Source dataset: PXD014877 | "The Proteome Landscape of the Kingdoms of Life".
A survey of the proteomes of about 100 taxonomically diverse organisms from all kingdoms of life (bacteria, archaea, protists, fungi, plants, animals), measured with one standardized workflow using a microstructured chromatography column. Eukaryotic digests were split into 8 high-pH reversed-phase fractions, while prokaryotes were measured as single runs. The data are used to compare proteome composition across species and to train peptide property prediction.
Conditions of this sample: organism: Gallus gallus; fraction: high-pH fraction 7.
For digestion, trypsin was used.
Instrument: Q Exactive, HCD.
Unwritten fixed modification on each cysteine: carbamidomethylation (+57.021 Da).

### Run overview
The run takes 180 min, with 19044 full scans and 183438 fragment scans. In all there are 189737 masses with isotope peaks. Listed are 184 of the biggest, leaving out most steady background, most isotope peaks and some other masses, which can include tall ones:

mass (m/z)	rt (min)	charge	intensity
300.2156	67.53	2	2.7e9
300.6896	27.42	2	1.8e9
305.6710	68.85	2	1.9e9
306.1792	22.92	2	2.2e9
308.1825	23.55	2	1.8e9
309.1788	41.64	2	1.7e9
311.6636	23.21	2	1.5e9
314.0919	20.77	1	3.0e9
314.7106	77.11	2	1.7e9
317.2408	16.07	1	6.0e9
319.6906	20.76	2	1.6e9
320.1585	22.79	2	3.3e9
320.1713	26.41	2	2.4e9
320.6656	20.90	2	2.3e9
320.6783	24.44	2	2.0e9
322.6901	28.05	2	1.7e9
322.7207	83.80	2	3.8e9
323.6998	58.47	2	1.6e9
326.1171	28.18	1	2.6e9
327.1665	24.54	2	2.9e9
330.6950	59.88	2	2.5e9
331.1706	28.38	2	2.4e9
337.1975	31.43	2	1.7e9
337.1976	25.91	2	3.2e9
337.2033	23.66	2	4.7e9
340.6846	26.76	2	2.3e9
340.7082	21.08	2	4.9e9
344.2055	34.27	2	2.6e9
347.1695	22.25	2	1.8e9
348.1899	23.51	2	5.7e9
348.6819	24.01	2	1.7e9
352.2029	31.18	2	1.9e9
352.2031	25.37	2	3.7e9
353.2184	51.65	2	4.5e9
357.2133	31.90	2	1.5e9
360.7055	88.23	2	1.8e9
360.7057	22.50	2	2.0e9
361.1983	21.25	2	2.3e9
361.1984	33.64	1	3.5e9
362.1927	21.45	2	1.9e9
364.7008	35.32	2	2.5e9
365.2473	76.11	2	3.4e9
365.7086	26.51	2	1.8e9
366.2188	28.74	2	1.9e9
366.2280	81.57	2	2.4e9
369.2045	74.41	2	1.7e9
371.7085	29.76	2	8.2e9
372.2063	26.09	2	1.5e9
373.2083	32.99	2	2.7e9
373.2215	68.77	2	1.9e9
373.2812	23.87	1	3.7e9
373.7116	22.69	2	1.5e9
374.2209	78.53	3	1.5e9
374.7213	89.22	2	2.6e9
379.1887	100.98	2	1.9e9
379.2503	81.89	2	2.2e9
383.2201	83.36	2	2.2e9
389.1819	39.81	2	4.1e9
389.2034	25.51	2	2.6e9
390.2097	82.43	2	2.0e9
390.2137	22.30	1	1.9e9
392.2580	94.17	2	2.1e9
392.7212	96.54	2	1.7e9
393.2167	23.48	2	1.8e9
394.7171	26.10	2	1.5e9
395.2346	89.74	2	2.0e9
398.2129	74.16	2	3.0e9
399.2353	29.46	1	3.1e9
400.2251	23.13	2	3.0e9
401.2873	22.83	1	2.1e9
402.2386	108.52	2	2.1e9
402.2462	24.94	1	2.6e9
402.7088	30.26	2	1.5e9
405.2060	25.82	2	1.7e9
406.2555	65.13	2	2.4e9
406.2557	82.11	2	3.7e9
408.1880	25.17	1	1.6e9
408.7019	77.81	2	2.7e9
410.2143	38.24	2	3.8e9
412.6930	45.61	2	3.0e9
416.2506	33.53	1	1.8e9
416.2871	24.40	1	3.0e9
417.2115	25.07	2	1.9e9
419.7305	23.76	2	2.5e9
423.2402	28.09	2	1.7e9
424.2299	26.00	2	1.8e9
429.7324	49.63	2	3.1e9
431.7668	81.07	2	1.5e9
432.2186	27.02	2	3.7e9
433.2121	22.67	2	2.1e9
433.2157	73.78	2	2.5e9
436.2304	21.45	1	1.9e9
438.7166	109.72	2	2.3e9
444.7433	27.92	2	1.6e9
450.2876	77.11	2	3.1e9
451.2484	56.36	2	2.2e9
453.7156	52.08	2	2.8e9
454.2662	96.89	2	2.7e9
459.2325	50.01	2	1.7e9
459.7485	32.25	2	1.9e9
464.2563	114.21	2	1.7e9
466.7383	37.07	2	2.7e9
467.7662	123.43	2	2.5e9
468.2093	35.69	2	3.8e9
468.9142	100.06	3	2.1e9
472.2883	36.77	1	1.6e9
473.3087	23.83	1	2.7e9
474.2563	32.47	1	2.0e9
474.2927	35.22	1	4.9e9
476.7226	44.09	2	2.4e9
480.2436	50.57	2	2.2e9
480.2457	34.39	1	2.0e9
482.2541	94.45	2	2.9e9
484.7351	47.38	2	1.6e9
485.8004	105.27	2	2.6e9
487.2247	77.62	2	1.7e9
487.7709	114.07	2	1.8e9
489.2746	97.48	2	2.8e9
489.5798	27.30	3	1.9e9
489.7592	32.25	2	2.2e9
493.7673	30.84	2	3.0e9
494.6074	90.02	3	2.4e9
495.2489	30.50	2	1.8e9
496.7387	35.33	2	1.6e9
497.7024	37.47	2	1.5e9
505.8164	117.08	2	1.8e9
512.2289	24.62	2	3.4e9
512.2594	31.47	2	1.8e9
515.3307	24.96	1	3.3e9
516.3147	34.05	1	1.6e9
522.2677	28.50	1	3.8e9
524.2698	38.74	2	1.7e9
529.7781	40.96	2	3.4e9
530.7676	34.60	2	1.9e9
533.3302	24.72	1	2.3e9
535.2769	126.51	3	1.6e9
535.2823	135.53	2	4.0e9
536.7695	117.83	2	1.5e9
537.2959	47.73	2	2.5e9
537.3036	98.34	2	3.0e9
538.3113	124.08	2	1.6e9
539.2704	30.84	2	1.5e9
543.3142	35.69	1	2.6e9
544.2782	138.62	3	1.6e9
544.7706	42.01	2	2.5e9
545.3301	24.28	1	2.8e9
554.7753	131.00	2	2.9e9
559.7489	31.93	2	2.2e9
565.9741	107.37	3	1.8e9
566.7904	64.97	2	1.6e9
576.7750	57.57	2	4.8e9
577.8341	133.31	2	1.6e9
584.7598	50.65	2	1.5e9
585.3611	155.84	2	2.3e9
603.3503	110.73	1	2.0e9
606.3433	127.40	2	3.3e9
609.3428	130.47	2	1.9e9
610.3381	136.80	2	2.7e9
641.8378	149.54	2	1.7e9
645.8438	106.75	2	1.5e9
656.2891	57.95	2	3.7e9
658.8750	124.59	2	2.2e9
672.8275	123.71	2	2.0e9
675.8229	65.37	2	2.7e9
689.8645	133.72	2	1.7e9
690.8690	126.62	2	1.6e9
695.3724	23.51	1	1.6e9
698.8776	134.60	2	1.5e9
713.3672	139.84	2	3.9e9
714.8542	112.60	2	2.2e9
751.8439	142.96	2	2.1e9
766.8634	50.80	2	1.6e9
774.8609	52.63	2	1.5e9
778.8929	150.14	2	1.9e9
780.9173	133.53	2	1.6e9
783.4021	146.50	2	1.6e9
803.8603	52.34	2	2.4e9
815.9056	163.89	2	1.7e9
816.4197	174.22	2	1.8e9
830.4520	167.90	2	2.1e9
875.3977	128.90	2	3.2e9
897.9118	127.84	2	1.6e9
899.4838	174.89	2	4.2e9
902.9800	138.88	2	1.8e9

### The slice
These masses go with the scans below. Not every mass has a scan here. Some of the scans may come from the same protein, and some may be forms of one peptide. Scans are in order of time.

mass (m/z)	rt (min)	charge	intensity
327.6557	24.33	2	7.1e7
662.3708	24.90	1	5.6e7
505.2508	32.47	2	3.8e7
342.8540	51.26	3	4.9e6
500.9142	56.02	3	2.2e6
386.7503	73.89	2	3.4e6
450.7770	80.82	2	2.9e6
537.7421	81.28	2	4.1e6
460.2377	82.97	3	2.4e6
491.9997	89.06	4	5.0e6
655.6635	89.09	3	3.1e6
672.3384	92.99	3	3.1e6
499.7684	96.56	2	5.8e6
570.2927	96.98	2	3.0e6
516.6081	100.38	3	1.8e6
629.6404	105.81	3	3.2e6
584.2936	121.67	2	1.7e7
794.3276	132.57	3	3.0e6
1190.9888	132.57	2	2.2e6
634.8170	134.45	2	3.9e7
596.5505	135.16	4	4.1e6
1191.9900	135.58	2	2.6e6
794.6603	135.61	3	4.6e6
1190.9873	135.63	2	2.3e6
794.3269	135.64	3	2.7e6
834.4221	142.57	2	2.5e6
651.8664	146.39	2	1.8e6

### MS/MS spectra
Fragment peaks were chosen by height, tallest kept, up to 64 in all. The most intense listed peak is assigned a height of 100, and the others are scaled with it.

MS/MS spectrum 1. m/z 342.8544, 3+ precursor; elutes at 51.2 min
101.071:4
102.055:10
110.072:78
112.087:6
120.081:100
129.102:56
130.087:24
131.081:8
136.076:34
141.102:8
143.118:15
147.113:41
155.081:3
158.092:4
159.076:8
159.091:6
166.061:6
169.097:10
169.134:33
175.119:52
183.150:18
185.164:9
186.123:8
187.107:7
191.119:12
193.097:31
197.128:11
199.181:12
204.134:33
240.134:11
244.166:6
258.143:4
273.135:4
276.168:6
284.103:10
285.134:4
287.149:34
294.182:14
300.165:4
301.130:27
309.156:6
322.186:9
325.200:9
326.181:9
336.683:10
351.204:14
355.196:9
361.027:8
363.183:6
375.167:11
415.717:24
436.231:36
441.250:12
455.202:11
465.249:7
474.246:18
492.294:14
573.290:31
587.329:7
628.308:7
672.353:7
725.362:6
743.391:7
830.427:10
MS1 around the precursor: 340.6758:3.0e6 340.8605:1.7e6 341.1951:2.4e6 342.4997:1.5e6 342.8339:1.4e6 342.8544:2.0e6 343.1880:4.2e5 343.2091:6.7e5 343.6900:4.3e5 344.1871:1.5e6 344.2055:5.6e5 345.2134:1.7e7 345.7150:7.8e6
First choice: PVSAVHFNR - 99%
Protein: Protein will die slowly (wds, Q9V3J8, Drosophila melanogaster) (or a close relative)
Interpreted peaks: imm(H) (110.072), imm(R-NH3) (112.087), imm(F) (120.081), internal SA-CO (131.081), y1-NH3 (158.092), internal SA (159.076), internal VS-H2O (169.097), a2 (169.134), y1 (175.119), internal VS (187.107), b2 (197.128), internal VSA-H2O (240.134), internal VSA (258.143), internal HF (285.134), y4²⁺ (287.149), y5²⁺ (336.683), b4 (355.196), y7²⁺ (415.717), y3 (436.231), y8²⁺ (465.249), y4 (573.290), y5 (672.353), y6 (743.391), y7 (830.427)

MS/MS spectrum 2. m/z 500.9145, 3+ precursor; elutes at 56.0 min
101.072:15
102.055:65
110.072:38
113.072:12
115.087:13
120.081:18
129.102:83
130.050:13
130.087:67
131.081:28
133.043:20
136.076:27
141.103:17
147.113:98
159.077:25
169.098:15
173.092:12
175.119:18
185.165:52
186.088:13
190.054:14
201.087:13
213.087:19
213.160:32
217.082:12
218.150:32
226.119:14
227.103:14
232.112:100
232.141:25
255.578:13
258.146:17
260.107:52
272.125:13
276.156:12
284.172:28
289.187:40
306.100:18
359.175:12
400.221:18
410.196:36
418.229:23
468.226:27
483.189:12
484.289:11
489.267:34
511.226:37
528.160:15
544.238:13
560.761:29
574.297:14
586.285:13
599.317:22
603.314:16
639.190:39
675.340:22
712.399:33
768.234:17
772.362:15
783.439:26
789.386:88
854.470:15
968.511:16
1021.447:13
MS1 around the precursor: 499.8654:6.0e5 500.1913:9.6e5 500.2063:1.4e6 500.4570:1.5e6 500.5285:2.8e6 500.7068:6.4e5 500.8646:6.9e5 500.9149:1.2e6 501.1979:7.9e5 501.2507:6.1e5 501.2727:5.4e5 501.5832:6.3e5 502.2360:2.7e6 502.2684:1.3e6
First choice: ASSDTANAALDTVHK - 99%
Protein: Actin related protein 2/3 complex subunit 1B (ARPC1B, A0A8V0ZJA4)
Interpreted peaks: imm(H) (110.072), y1-H2O (129.102), y1-NH3 (130.087), a2 (131.081), y1 (147.113), b2 (159.077), y2 (284.172), y4 (484.289), y5 (599.317), y6 (712.399), y7 (783.439), y8 (854.470), y9 (968.511)

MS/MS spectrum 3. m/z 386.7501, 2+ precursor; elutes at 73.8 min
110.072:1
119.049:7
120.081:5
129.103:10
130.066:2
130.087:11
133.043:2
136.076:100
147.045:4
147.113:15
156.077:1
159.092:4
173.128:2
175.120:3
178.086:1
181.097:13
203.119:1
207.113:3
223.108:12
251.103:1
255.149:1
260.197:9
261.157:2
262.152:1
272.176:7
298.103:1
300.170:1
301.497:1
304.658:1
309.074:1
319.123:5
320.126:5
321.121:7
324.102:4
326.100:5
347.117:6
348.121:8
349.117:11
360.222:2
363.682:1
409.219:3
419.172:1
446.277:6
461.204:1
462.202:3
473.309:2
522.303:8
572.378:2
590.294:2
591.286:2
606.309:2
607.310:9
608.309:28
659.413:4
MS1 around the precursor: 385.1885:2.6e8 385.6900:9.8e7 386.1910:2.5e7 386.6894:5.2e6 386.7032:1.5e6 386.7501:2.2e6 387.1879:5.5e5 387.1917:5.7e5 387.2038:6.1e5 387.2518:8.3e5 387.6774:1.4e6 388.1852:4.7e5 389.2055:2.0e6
First choice: ISVLVGGK - 45% or LSVIVNK - 40%
The fragments do not clearly separate these candidates.
Protein: Actin related protein 2/3 complex subunit 1B (ARPC1B, A0A8V0ZJA4), if the peptide is right
Interpreted peaks under the best match: y1-H2O (129.103), y1-NH3 (130.087), y1 (147.113), a2 (173.128), y3 (261.157), y4 (360.222), y5 (473.309), y6 (572.378), y7 (659.413)

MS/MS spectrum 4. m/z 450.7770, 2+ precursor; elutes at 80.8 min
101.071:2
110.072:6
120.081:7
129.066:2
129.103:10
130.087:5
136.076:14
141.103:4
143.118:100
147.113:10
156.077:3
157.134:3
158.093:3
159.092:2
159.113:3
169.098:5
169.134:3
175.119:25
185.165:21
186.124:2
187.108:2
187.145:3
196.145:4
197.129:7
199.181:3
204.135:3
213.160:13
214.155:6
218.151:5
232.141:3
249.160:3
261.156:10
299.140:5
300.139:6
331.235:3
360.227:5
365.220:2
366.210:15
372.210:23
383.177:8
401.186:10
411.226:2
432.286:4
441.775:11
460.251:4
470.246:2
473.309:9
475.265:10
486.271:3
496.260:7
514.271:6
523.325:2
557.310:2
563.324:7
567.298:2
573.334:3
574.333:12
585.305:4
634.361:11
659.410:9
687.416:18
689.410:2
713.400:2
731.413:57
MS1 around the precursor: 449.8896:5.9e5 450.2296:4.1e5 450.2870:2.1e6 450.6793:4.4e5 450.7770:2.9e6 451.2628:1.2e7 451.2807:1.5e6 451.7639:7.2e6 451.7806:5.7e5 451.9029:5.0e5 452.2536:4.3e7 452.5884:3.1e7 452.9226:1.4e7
First choice: QISVLVGGK - 90%
Protein: Actin related protein 2/3 complex subunit 1B (ARPC1B, A0A8V0ZJA4)
Interpreted peaks: a1 (101.071), y1-H2O (129.103), y1-NH3 (130.087), y1 (147.113), y2-H2O (186.124), y2-NH3 (187.108), y2 (204.135), a2 (214.155), y3 (261.156), y4 (360.227), b4-NH3 (411.226), precursor-H2O²⁺ (441.775), y5 (473.309), b5-H2O (523.325), y7 (659.410)

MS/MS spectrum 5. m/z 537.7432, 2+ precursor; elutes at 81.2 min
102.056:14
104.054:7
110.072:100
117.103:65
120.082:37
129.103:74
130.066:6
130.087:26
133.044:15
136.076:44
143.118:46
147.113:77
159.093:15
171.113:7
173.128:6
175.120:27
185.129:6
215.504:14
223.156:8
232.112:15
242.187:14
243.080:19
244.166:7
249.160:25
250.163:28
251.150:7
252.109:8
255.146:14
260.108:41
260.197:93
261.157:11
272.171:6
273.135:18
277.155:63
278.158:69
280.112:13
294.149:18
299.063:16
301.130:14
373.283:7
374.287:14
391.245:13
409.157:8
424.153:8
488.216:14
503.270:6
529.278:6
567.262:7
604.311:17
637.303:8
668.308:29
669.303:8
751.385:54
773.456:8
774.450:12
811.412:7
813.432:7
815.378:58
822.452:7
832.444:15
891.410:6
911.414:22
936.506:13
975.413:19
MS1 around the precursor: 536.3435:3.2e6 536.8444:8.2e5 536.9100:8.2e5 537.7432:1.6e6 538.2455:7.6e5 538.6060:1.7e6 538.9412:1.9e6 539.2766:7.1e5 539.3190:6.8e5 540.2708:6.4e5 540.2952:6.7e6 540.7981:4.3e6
First choice: VCFTCLM[Oxidation]K - 99%
Protein: Mannose-6-phosphate isomerase (MPI, A0A1D5Q008)
Interpreted peaks: imm(M) (104.054), imm(F) (120.082), y1-H2O (129.103), y1-NH3 (130.087), imm(C(cam)) (133.044), y1 (147.113), a2 (232.112), b2 (260.108), y2 (294.149), internal CFT (409.157), y7²⁺ (488.216), y4 (567.262), y5-CH4SO (604.311), y5 (668.308), y6-CH4SO (751.385), y6 (815.378), y7-CH4SO (911.414), y7 (975.413)

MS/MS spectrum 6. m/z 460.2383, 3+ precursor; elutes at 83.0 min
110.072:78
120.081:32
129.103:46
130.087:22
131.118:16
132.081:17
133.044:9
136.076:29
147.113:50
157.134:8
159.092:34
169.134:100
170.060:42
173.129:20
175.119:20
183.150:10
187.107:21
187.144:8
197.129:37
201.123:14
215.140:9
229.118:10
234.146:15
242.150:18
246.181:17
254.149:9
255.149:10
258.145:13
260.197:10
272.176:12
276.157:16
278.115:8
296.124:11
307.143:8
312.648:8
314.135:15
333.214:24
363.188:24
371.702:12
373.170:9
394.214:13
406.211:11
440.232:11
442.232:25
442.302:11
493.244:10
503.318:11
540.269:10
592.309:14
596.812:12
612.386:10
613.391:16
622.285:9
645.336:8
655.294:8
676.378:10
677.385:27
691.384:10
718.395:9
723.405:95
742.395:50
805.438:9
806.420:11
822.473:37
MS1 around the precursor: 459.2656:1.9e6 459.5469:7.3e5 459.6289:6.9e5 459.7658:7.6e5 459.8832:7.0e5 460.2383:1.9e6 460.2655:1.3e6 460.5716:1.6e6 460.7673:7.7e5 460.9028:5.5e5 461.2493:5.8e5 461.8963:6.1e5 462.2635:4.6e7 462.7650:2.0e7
First choice: WLAEHPACLGPK - 99%
Protein: Mannose-6-phosphate isomerase (MPI, A0A1D5Q008)
Interpreted peaks: imm(H) (110.072), y1-H2O (129.103), y1-NH3 (130.087), imm(C(cam)) (133.044), y1 (147.113), imm(W) (159.092), a2 (272.176), y7-NH3²⁺ (363.188), y7²⁺ (371.702), y8²⁺ (440.232), y10²⁺ (540.269), y11²⁺ (596.812), y6 (645.336), y7 (742.395)

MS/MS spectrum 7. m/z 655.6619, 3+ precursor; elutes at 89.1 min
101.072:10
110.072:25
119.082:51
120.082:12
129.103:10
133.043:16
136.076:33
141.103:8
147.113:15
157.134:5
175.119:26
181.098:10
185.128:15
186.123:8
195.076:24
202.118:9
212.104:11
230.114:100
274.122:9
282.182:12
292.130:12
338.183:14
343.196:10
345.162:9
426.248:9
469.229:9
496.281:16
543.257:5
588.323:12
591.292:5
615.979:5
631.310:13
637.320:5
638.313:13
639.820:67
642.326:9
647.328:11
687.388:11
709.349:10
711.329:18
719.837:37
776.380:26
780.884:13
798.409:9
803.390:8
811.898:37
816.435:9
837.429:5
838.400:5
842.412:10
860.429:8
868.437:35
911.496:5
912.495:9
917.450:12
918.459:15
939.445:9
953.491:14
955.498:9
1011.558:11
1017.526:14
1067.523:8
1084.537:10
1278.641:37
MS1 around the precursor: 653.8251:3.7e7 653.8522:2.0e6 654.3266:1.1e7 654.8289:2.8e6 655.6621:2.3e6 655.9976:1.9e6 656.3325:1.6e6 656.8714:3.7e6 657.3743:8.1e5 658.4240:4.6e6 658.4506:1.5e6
First choice: TQIALCPNNHEVHIYR - 99%
Protein: Actin related protein 2/3 complex subunit 1B (ARPC1B, A0A8V0ZJA4)
Interpreted peaks: imm(Q) (101.072), imm(H) (110.072), imm(C(cam)) (133.043), imm(Y) (136.076), internal IA-CO (157.134), y1 (175.119), internal IA (185.128), a2 (202.118), b2-H2O (212.104), b2 (230.114), internal LC (274.122), y2 (338.183), b3 (343.196), y4 (588.323), y9²⁺ (591.292), y10-NH3²⁺ (631.310), y10²⁺ (639.820), y5 (687.388), y11-NH3²⁺ (711.329), y11²⁺ (719.837), y12²⁺ (776.380), y13-NH3²⁺ (803.390), y13²⁺ (811.898), y6 (816.435), y14²⁺ (868.437), y7 (953.491), y8 (1067.523), y10 (1278.641)

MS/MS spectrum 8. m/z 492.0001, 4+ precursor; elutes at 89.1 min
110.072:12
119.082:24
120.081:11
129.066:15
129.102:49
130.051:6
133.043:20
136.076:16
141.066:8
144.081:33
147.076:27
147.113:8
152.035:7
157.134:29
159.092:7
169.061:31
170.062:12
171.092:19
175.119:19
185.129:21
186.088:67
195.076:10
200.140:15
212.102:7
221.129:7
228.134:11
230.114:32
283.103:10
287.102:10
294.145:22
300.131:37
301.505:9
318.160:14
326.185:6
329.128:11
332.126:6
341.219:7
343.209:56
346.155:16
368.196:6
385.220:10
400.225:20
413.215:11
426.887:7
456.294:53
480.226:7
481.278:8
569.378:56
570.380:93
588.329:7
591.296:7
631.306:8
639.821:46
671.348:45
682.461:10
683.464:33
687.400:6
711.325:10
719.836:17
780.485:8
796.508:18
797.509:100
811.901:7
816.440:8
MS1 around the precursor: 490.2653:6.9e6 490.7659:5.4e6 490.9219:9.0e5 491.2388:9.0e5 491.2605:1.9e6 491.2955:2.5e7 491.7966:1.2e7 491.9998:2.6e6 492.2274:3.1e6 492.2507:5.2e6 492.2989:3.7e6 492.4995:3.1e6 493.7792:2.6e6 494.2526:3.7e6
The same neutral mass as scan 7, at another charge and at about the same time. The peaks in common include that scan's y1, y4, y5, y6, y9²⁺, y10²⁺, y11²⁺ and y13²⁺.
First choice: TQIALCPNNHEVHIYR - 99%
Protein: Actin related protein 2/3 complex subunit 1B (ARPC1B, A0A8V0ZJA4)
Interpreted peaks: imm(H) (110.072), imm(C(cam)) (133.043), imm(Y) (136.076), y1 (175.119), b2-H2O (212.102), b2 (230.114), y10³⁺ (426.887), y11³⁺ (480.226), y4 (588.329), y9²⁺ (591.296), y10-NH3²⁺ (631.306), y10²⁺ (639.821), y5 (687.400), y11-NH3²⁺ (711.325), y11²⁺ (719.836), y13²⁺ (811.901), y6 (816.440)
Probably mixed in: GQNLLLPAR [z=2] - b2 (186.088), b3 (300.131), y3 (343.209), b4 (413.215), y4 (456.294), y5 (569.378), y6 (682.461), y7 (796.508)

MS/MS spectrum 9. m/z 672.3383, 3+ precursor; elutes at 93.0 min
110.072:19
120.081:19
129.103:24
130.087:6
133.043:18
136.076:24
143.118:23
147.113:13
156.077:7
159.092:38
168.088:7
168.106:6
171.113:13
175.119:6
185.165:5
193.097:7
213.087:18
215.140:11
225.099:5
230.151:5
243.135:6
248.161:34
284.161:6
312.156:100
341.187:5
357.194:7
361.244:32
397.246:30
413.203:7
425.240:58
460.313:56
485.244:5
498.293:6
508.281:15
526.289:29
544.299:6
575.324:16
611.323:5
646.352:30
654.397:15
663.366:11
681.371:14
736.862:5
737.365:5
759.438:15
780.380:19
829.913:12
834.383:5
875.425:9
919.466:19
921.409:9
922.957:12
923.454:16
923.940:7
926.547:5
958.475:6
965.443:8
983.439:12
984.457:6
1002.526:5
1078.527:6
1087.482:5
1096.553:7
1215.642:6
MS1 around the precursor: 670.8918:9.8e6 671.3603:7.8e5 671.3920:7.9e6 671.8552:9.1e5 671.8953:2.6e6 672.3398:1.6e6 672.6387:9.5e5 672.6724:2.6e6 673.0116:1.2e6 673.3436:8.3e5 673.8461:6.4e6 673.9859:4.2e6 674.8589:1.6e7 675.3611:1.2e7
First choice: VAWVSHDSTLCLADANKK - 99%
Protein: Actin related protein 2/3 complex subunit 1B (ARPC1B, A0A8V0ZJA4)
Interpreted peaks: imm(H) (110.072), y1-H2O (129.103), y1-NH3 (130.087), imm(C(cam)) (133.043), a2 (143.118), y1 (147.113), imm(W) (159.092), b2 (171.113), b3 (357.194), y5 (575.324), y6 (646.352), y13²⁺ (736.862), y13²⁺+i (737.365), y7 (759.438), y14²⁺ (780.380), y15²⁺ (829.913), y8 (919.466), y16²⁺ (922.957), y16²⁺+i (923.454), y17²⁺ (958.475), b9-H2O (965.443), b10-H2O (1078.527), b10 (1096.553)

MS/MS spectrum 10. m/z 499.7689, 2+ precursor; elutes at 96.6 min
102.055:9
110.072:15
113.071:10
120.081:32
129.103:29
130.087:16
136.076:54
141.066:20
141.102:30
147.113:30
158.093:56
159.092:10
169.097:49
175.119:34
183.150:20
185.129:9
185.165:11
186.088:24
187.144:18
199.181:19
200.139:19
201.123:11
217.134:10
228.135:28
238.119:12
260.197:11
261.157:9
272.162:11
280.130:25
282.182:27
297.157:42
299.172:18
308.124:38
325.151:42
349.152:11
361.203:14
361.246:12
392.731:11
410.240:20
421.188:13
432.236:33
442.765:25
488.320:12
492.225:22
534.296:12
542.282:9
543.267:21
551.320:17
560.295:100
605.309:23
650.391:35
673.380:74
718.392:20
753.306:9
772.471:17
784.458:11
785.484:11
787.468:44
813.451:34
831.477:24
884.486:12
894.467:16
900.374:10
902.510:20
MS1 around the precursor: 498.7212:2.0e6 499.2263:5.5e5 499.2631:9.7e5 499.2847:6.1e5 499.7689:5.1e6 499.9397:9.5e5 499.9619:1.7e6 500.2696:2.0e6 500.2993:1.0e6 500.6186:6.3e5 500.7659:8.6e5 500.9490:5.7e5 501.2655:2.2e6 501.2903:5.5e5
First choice: NAYVW[Trp->Kynurenin]TLK - 90%
Protein: Actin related protein 2/3 complex subunit 1B (ARPC1B, A0A8V0ZJA4)
Interpreted peaks: y1-H2O (129.103), y1-NH3 (130.087), imm(Y) (136.076), y1 (147.113), a2 (158.093), imm(W) (159.092), b2 (186.088), y2 (260.197), b3 (349.152), y3 (361.246), y4-NH3 (534.296), y4 (551.320), y5 (650.391), y6 (813.451), y7 (884.486)

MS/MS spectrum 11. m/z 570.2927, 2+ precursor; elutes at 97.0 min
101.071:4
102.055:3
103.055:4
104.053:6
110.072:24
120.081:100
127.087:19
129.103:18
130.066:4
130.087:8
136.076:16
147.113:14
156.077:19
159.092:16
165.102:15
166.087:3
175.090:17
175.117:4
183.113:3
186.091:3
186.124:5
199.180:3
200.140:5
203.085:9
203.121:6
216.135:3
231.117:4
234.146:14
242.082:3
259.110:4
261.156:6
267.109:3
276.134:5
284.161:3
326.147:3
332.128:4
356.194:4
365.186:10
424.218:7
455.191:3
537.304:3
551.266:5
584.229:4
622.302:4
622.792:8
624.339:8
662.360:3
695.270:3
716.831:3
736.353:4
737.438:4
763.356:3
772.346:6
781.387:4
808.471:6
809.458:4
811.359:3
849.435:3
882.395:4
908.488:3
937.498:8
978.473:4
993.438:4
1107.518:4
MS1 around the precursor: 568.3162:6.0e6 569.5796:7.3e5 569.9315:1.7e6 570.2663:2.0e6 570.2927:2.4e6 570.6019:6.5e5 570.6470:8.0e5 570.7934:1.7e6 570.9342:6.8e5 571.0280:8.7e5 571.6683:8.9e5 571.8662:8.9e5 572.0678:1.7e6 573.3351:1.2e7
First choice: AMEALSLYNK - 99%
Protein: Signal transducing adaptor molecule (STAM, A0A8V0XXP1)
Interpreted peaks: imm(E) (102.055), imm(M) (104.053), y1-H2O (129.103), y1-NH3 (130.087), imm(Y) (136.076), y1 (147.113), a2 (175.090), b2 (203.085), y2 (261.156), b3 (332.128), y3 (424.218), y4 (537.304), y5 (624.339), y8 (937.498)
Probably mixed in: FQSTHEELNAWMSK [z=3] - y2 (234.146), b2 (276.134), y3 (365.186), y4 (551.266), y5 (622.302), y7 (849.435), y8 (978.473), y9 (1107.518)

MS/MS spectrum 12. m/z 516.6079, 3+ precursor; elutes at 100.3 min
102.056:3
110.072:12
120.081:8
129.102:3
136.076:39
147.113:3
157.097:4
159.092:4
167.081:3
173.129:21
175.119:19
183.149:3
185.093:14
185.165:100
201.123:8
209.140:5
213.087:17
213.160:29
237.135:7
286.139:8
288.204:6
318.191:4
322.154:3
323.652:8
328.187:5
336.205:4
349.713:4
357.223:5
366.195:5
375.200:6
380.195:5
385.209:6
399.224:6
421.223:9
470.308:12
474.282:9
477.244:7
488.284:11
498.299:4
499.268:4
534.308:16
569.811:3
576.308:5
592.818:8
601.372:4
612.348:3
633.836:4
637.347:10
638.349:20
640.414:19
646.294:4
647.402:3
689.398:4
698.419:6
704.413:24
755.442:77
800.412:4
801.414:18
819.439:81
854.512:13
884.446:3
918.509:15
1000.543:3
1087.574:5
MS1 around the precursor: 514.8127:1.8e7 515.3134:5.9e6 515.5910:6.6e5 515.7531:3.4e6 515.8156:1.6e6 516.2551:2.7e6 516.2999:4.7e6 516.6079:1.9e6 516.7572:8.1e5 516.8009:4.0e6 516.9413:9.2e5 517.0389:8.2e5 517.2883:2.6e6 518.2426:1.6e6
First choice: SLYPSTSSLLTNHK - 80%
Protein: Signal transducing adaptor molecule (STAM, A0A8V0XXP1), if the peptide is right
Interpreted peaks: imm(H) (110.072), y1-H2O (129.102), imm(Y) (136.076), y1 (147.113), a2 (173.129), b2 (201.123), y4 (499.268), y11²⁺ (592.818), y5 (612.348), y9 (1000.543), y10 (1087.574)

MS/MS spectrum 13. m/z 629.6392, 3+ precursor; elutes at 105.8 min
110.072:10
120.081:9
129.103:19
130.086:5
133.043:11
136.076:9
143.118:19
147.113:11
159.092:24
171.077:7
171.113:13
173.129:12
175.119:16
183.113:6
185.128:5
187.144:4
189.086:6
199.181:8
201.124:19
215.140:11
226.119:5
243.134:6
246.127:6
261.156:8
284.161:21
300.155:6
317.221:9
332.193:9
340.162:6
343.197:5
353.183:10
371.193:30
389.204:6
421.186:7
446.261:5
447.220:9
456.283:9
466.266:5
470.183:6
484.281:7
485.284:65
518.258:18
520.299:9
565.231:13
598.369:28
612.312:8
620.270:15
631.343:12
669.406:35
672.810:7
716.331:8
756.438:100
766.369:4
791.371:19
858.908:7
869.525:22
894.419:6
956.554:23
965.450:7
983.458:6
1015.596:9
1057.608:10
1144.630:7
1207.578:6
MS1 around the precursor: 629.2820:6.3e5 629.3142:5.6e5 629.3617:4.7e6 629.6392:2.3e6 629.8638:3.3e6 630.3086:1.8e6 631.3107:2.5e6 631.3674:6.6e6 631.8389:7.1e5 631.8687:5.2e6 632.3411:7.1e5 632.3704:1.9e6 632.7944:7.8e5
Against scan 9, this peptide measures about 128.10 Da lighter. Shared peaks include that scan's b2 and y1. Moved by the same mass, divided by the ion's charge: scan 9's y5 to 447.220 (y4 here), y6 to 518.258 (y5 here), y7 to 631.343 (y6 here), y8 to 791.371 (y7 here), y13²⁺ to 672.810 (y12²⁺ here).
First choice: VAWVSHDSTLCLADANK - 99%
Protein: Actin related protein 2/3 complex subunit 1B (ARPC1B, A0A8V0ZJA4)
Interpreted peaks: imm(H) (110.072), y1-H2O (129.103), y1-NH3 (130.086), imm(C(cam)) (133.043), a2 (143.118), y1 (147.113), imm(W) (159.092), b2 (171.113), y2 (261.156), internal LAD (300.155), y3 (332.193), internal LADA (371.193), y4 (447.220), y5 (518.258), y6 (631.343), y12²⁺ (672.810), y13²⁺ (716.331), y7 (791.371), y15²⁺ (858.908), y16²⁺ (894.419), b9-H2O (965.450), b9 (983.458)
Probably mixed in: LSTSLSALPAAAR [z=2] - y1 (175.119), b2 (201.124), b4 (389.204), y5 (485.284), y6 (598.369), y7 (669.406), y8 (756.438), y9 (869.525), y10 (956.554), y11 (1057.608), y12 (1144.630)

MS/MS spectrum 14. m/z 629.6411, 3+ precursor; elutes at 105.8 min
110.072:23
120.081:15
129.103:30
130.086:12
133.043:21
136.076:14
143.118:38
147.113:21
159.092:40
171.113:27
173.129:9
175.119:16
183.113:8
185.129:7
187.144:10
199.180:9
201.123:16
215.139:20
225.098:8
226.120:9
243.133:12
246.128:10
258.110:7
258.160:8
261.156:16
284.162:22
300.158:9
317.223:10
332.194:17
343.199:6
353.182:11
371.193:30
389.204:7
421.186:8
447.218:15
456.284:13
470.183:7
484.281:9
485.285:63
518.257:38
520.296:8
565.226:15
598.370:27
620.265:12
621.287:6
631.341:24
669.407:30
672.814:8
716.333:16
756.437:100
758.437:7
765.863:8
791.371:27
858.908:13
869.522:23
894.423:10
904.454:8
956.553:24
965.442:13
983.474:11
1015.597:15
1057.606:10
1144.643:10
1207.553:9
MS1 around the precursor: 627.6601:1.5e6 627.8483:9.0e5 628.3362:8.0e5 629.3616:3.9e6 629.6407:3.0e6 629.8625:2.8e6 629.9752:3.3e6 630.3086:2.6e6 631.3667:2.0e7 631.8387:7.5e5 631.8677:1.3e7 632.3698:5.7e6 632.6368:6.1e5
Same precursor as scan 13 and at about the same time. Recurring here: that scan's y4, y5, y6, y7, y12²⁺, y13²⁺, y15²⁺ and y16²⁺.
First choice: VAWVSHDSTLCLADANK - 99%
Protein: Actin related protein 2/3 complex subunit 1B (ARPC1B, A0A8V0ZJA4)
Interpreted peaks: imm(H) (110.072), y1-H2O (129.103), y1-NH3 (130.086), imm(C(cam)) (133.043), a2 (143.118), y1 (147.113), imm(W) (159.092), b2 (171.113), internal ADA (258.110), y2 (261.156), internal LAD (300.158), y3 (332.194), internal LADA (371.193), y4 (447.218), y5 (518.257), y6 (631.341), y12²⁺ (672.814), y13²⁺ (716.333), y14²⁺ (765.863), y7 (791.371), y15²⁺ (858.908), y16²⁺ (894.423), y8 (904.454), b9-H2O (965.442), y11 (1207.553)
Probably mixed in: LSTSLSALPAAAR [z=2] - y1 (175.119), b2 (201.123), b4 (389.204), y5 (485.285), y6 (598.370), y7 (669.407), y8 (756.437), y9 (869.522), y10 (956.553), y11 (1057.606)

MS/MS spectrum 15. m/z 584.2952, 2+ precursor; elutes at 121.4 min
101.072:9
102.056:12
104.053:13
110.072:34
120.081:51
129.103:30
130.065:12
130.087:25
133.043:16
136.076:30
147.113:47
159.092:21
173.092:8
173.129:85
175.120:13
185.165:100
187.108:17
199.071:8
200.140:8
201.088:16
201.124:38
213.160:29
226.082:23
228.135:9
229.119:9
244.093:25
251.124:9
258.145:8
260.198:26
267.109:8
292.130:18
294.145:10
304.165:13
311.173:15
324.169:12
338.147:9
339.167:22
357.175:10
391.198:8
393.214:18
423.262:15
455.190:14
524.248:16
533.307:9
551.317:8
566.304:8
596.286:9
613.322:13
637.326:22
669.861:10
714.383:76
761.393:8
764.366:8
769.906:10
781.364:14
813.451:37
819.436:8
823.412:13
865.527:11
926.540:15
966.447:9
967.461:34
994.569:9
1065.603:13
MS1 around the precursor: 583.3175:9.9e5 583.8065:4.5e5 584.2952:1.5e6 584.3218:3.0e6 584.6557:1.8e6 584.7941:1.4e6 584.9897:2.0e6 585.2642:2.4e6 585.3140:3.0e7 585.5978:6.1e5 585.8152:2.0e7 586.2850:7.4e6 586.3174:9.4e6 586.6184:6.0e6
First choice: SLGSWLAEHPA - 99%
Protein: Mannose-6-phosphate isomerase (MPI, A0A1D5Q008)
Interpreted peaks: imm(E) (102.056), imm(H) (110.072), imm(W) (159.092), a2 (173.129), y2 (187.108), b2 (201.124), b3 (258.145), y3 (324.169), internal AEH (338.147), y5 (524.248), y6 (637.326), y7 (823.412), y9 (967.461)

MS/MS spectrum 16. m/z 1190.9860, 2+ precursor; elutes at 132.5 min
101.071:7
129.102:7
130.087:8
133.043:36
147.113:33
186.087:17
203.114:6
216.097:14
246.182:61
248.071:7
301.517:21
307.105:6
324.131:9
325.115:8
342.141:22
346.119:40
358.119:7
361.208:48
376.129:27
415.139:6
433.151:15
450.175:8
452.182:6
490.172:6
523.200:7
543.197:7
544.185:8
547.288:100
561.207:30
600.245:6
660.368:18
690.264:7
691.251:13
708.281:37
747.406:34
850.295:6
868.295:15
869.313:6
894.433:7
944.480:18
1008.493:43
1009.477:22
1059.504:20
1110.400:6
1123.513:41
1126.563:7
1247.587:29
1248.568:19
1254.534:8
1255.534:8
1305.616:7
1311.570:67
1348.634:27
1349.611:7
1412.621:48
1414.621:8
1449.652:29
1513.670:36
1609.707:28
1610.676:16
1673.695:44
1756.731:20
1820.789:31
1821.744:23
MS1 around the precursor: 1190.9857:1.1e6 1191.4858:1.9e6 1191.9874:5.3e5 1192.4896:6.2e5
First choice: ANCSQFCTTGMDGGM[Oxidation]SIWDVK - 99%
Protein: Actin related protein 2/3 complex subunit 1B (ARPC1B, A0A8V0ZJA4)
Interpreted peaks: imm(Q) (101.071), y1-H2O (129.102), y1-NH3 (130.087), imm(C(cam)) (133.043), y1 (147.113), b2 (186.087), internal SQ (216.097), y2 (246.182), internal CS (248.071), b3 (346.119), internal CSQ-H2O (358.119), y3 (361.208), internal CSQ (376.129), b4-H2O (415.139), b4 (433.151), internal NCSQ (490.172), internal CSQF (523.200), b5-H2O (543.197), b5-NH3 (544.185), y4 (547.288), b5 (561.207), y5 (660.368), b6-H2O (690.264), b6-NH3 (691.251), b6 (708.281), y6 (747.406), b7-H2O (850.295), y7 (894.433), y9-CH4SO (944.480), y9 (1008.493), b10-NH3 (1110.400), y10 (1123.513), y11 (1254.534), y11+i (1255.534), y12 (1311.570), y13 (1412.621), y14 (1513.670), y15-CH4SO (1609.707), y15 (1673.695), y16 (1820.789)

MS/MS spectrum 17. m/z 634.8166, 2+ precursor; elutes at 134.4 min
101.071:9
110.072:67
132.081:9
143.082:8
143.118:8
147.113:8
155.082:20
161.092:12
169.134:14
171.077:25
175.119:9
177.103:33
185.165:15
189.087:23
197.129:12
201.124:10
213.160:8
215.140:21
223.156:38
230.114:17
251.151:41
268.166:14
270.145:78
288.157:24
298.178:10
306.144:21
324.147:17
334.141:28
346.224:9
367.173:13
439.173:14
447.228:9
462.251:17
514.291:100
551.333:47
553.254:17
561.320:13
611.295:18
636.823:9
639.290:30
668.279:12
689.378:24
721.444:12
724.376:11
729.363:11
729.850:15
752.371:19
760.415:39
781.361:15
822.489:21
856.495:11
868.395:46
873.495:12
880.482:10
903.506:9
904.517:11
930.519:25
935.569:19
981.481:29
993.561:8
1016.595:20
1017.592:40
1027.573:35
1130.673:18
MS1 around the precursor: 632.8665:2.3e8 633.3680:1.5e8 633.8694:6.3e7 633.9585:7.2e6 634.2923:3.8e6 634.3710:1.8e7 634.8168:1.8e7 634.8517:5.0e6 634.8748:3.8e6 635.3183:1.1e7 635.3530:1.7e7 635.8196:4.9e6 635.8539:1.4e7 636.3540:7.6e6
First choice: STVLSLDWHPN - 99%
Protein: Actin related protein 2/3 complex subunit 1B (ARPC1B, A0A8V0ZJA4) (or a close relative)
Interpreted peaks: imm(H) (110.072), a2 (161.092), b2-H2O (171.077), b2 (189.087), y2 (230.114), b3-H2O (270.145), b3 (288.157), y3 (367.173), internal DWH (439.173), y4 (553.254), y5 (668.279), y6 (781.361), y7 (868.395), y8 (981.481)

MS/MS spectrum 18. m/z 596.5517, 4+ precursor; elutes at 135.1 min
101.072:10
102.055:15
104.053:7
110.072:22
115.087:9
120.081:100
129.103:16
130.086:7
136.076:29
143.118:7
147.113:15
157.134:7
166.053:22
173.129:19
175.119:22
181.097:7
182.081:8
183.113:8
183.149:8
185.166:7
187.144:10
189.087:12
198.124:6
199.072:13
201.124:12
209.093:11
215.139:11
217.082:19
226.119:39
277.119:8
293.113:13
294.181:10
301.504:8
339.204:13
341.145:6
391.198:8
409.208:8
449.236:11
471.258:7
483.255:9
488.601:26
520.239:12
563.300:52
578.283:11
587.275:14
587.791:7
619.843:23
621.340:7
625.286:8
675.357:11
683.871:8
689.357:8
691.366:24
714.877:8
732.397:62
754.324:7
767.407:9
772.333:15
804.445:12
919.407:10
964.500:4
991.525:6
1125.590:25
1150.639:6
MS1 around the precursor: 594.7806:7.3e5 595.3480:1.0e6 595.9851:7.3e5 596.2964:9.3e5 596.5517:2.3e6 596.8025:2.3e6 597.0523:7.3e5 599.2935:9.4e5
First choice: EPLSESEFPQLPSHLLEHHR selected as M+1 - 99%
Protein: Cell cycle checkpoint protein RAD17 (rad17, Q76F78)
Interpreted peaks: imm(Q) (101.072), a1 (102.055), imm(H) (110.072), imm(F) (120.081), internal LS-CO (173.129), y1 (175.119), internal LS-H2O (183.113), internal SE-CO (189.087), internal PQ-CO (198.124), internal SE-H2O (199.072), internal LS (201.124), b2-H2O (209.093), internal SE (217.082), internal PQ (226.119), internal EF (277.119), internal PQL (339.204), b4-H2O (409.208), y3 (449.236), y7²⁺ (471.258), y12³⁺ (488.601), y9²⁺ (563.300), y4 (578.283), y10²⁺ (619.843), b6-H2O (625.286), y11-NH3²⁺ (675.357), y11²⁺ (683.871), y5 (691.366), y12²⁺ (732.397), b7-H2O (754.324), b7 (772.333), y6 (804.445), b8 (919.407), y9 (1125.590)

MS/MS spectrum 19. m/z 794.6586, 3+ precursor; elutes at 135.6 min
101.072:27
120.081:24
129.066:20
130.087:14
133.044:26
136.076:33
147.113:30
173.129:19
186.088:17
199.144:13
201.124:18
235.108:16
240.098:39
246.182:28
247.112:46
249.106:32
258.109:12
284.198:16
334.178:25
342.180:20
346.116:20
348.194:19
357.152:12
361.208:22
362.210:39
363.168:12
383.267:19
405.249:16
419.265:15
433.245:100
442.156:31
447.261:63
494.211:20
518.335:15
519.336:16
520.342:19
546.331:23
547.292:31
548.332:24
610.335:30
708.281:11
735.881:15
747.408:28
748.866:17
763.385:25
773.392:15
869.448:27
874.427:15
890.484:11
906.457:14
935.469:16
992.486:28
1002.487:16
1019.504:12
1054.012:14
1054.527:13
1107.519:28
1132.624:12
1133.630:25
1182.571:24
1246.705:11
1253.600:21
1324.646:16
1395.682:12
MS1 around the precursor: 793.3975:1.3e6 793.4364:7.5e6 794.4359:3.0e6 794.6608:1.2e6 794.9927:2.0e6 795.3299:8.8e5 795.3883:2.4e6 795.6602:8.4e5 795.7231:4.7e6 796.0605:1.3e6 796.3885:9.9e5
First choice: ANCSQFCTTGM[Oxidation]DGGMSIWDVK selected as M+1 - 99%
Protein: Actin related protein 2/3 complex subunit 1B (ARPC1B, A0A8V0ZJA4)
Interpreted peaks: imm(Q) (101.072), imm(F) (120.081), y1-NH3 (130.087), imm(C(cam)) (133.044), y1 (147.113), b2 (186.088), y2 (246.182), b3 (346.116), y3 (361.208), internal SQF (363.168), y4 (547.292), b6 (708.281), y6 (747.408), y8 (935.469), y9 (992.486), y10 (1107.519)

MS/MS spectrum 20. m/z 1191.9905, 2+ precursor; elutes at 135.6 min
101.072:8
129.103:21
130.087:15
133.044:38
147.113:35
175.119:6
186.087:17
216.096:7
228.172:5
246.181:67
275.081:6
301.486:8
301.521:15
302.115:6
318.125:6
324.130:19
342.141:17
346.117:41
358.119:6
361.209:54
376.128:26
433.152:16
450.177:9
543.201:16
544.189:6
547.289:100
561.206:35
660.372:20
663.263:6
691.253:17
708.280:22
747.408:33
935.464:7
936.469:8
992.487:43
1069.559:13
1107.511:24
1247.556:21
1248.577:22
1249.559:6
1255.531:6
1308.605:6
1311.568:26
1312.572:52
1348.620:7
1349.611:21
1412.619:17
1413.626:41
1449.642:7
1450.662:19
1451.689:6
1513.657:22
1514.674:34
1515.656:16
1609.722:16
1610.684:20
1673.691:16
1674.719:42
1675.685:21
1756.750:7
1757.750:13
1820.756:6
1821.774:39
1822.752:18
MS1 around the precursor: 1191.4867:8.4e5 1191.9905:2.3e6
First choice: ANCSQFCTTGM[Oxidation]DGGMSIWDVK selected as M+2 - 99%
Protein: Actin related protein 2/3 complex subunit 1B (ARPC1B, A0A8V0ZJA4)
Interpreted peaks: imm(Q) (101.072), y1-H2O (129.103), y1-NH3 (130.087), imm(C(cam)) (133.044), y1 (147.113), b2 (186.087), internal SQ (216.096), y2-H2O (228.172), y2 (246.181), internal NC (275.081), internal WD (302.115), a3 (318.125), b3 (346.117), internal CSQ-H2O (358.119), y3 (361.209), internal CSQ (376.128), b4 (433.152), b5-H2O (543.201), b5-NH3 (544.189), y4 (547.289), b5 (561.206), y5 (660.372), b6-NH3 (691.253), b6 (708.280), y6 (747.408), y8 (935.464), y8+i (936.469), y9 (992.487), y10 (1107.511), y12 (1311.568), y12+i (1312.572), y13-CH4SO (1348.620), y13 (1412.619), y13+i (1413.626), y14 (1513.657), y15 (1673.691), y16 (1820.756), y16+i (1821.774)

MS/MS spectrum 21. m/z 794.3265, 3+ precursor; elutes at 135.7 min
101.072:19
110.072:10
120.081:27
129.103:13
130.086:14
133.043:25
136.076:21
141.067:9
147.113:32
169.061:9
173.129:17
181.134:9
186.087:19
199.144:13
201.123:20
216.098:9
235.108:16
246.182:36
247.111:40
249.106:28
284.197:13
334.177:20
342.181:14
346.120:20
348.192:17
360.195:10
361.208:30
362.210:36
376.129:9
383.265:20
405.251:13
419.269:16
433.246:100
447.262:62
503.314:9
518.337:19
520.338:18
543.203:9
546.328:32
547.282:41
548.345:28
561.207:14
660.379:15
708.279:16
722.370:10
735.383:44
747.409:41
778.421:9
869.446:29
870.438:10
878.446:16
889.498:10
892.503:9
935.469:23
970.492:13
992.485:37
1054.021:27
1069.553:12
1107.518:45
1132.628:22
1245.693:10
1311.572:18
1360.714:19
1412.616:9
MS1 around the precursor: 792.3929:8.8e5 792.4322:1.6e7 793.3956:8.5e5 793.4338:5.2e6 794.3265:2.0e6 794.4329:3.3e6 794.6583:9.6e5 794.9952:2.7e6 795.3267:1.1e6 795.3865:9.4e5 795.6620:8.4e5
Same neutral mass as scan 16, in a different charge state, but 3 min later. A modification may sit on another residue here, which would move the fragments between the two sites. Shared peaks include scan 16's y1, y2, y3, y4, y5, y6, y12 and y13.
First choice: ANCSQFCTTGM[Oxidation]DGGMSIWDVK - 99%
Protein: Actin related protein 2/3 complex subunit 1B (ARPC1B, A0A8V0ZJA4)
Interpreted peaks: imm(Q) (101.072), imm(F) (120.081), y1-H2O (129.103), y1-NH3 (130.086), imm(C(cam)) (133.043), y1 (147.113), b2-NH3 (169.061), b2 (186.087), y2 (246.182), b3 (346.120), y3 (361.208), internal CSQ (376.129), b5-H2O (543.203), y4 (547.282), b5 (561.207), y5 (660.379), b6 (708.279), y6 (747.409), y7 (878.446), y8 (935.469), y9 (992.485), y10 (1107.518), y12 (1311.572), y13 (1412.616)

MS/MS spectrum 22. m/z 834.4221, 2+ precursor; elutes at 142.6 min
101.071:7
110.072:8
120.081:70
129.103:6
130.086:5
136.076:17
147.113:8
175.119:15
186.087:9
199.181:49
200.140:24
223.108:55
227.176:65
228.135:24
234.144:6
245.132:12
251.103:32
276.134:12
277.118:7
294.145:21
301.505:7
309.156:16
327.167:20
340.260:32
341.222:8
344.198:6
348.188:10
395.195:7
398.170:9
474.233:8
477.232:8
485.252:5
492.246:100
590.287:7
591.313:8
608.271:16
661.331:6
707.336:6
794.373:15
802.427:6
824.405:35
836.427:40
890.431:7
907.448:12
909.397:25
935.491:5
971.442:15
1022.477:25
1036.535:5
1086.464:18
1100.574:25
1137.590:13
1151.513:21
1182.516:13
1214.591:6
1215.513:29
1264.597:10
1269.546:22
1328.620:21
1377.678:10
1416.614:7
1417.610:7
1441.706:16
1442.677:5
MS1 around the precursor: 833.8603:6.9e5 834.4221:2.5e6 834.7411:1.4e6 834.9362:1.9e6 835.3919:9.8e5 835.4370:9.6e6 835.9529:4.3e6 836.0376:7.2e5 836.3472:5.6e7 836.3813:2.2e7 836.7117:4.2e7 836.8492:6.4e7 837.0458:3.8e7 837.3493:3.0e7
First choice: LILIEDM[Oxidation]PNQFYR - 90%
Protein: Cell cycle checkpoint protein RAD17 (rad17, Q76F78)
Interpreted peaks: imm(Q) (101.071), imm(F) (120.081), imm(Y) (136.076), y1 (175.119), a2 (199.181), b2 (227.176), b3 (340.260), y3 (485.252), precursor-CH4SO²⁺ (802.427), y6 (824.405), y7-CH4SO (907.448), y7 (971.442), y8-CH4SO (1022.477), y8 (1086.464), y9-CH4SO (1151.513), y9 (1215.513), y10-CH4SO (1264.597), y11-CH4SO (1377.678)

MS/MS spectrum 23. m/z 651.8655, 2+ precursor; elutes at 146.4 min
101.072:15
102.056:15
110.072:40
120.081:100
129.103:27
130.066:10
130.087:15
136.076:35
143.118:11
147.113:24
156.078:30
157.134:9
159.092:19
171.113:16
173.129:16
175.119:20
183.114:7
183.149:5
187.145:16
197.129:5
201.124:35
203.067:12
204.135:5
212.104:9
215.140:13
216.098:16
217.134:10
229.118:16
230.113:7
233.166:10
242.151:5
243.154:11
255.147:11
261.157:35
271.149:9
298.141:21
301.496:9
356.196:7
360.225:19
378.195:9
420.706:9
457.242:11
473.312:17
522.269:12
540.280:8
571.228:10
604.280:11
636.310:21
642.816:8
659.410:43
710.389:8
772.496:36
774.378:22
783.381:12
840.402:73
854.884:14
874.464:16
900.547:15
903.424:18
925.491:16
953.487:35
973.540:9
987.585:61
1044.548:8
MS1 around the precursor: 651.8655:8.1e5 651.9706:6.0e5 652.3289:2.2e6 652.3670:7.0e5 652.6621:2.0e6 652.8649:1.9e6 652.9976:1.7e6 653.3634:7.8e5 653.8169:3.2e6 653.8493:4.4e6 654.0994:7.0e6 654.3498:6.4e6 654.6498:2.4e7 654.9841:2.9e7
Relative to scan 4, the neutral mass is about 402.18 Da heavier. Shared peaks include scan 4's y1, y2, y3, y4, y5 and y7.
First choice: N[Deamidated]SISQISVLVGGK - 98%
Protein: Actin related protein 2/3 complex subunit 1B (ARPC1B, A0A8V0ZJA4)
Interpreted peaks: imm(Q) (101.072), y1-H2O (129.103), y1-NH3 (130.087), y1 (147.113), b2 (203.067), y2 (204.135), y3 (261.157), b3-H2O (298.141), y4 (360.225), y5 (473.312), y7 (659.410), y8 (772.496), y9 (900.547), y10 (987.585)

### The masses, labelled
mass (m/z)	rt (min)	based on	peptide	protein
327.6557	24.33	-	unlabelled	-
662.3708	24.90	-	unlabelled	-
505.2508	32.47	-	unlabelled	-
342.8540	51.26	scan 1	PVSAVHFNR	wds (or a close relative)
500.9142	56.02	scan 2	ASSDTANAALDTVHK	ARPC1B
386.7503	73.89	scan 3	ISVLVGGK (only a guess)	ARPC1B, if the peptide is right
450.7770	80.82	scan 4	QISVLVGGK	ARPC1B
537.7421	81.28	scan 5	VCFTCLM[Oxidation]K	MPI
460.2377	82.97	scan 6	WLAEHPACLGPK	MPI
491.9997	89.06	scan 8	TQIALCPNNHEVHIYR	ARPC1B
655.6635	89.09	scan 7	TQIALCPNNHEVHIYR	ARPC1B
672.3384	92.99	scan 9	VAWVSHDSTLCLADANKK	ARPC1B
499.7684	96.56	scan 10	NAYVW[Trp->Kynurenin]TLK	ARPC1B
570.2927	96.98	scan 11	AMEALSLYNK	STAM
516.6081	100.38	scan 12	SLYPSTSSLLTNHK (uncertain)	STAM, if the peptide is right
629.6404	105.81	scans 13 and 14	VAWVSHDSTLCLADANK	ARPC1B
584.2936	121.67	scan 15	SLGSWLAEHPA	MPI
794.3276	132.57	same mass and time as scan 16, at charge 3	ANCSQFCTTGMDGGM[Oxidation]SIWDVK	ARPC1B
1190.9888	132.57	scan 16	ANCSQFCTTGMDGGM[Oxidation]SIWDVK	ARPC1B
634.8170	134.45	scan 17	STVLSLDWHPN	ARPC1B (or a close relative)
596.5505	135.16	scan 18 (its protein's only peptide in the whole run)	EPLSESEFPQLPSHLLEHHR selected as M+1	rad17 (rests on one peptide)
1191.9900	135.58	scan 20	ANCSQFCTTGM[Oxidation]DGGMSIWDVK selected as M+2	ARPC1B
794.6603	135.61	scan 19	ANCSQFCTTGM[Oxidation]DGGMSIWDVK selected as M+1	ARPC1B
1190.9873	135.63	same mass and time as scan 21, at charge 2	ANCSQFCTTGM[Oxidation]DGGMSIWDVK	ARPC1B
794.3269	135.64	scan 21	ANCSQFCTTGM[Oxidation]DGGMSIWDVK	ARPC1B
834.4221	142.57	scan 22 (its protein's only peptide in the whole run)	LILIEDM[Oxidation]PNQFYR	rad17 (rests on one peptide)
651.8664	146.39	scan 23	N[Deamidated]SISQISVLVGGK	ARPC1B

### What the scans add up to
- Scans 2, 4, 7, 8, 9, 10, 13, 14, 16, 17, 19, 20, 21 and 23: 9 peptides of Actin related protein 2/3 complex subunit 1B (ARPC1B, A0A8V0ZJA4). These scans cover residues 115-130, 169-176, 237-247, 311-328 and 403-451 of its 463 residues. 1 of the peptides could also come from a close relative. Scan 3 may belong here too.
- Scans 5, 6 and 15: 3 peptides of Mannose-6-phosphate isomerase (MPI, A0A1D5Q008). These scans cover residues 70-85 and 196-203 of its 423 residues.
- Scans 18 and 22: 2 peptides of Cell cycle checkpoint protein RAD17 (rad17, Q76F78). These scans cover residues 229-241 and 421-440 of its 694 residues.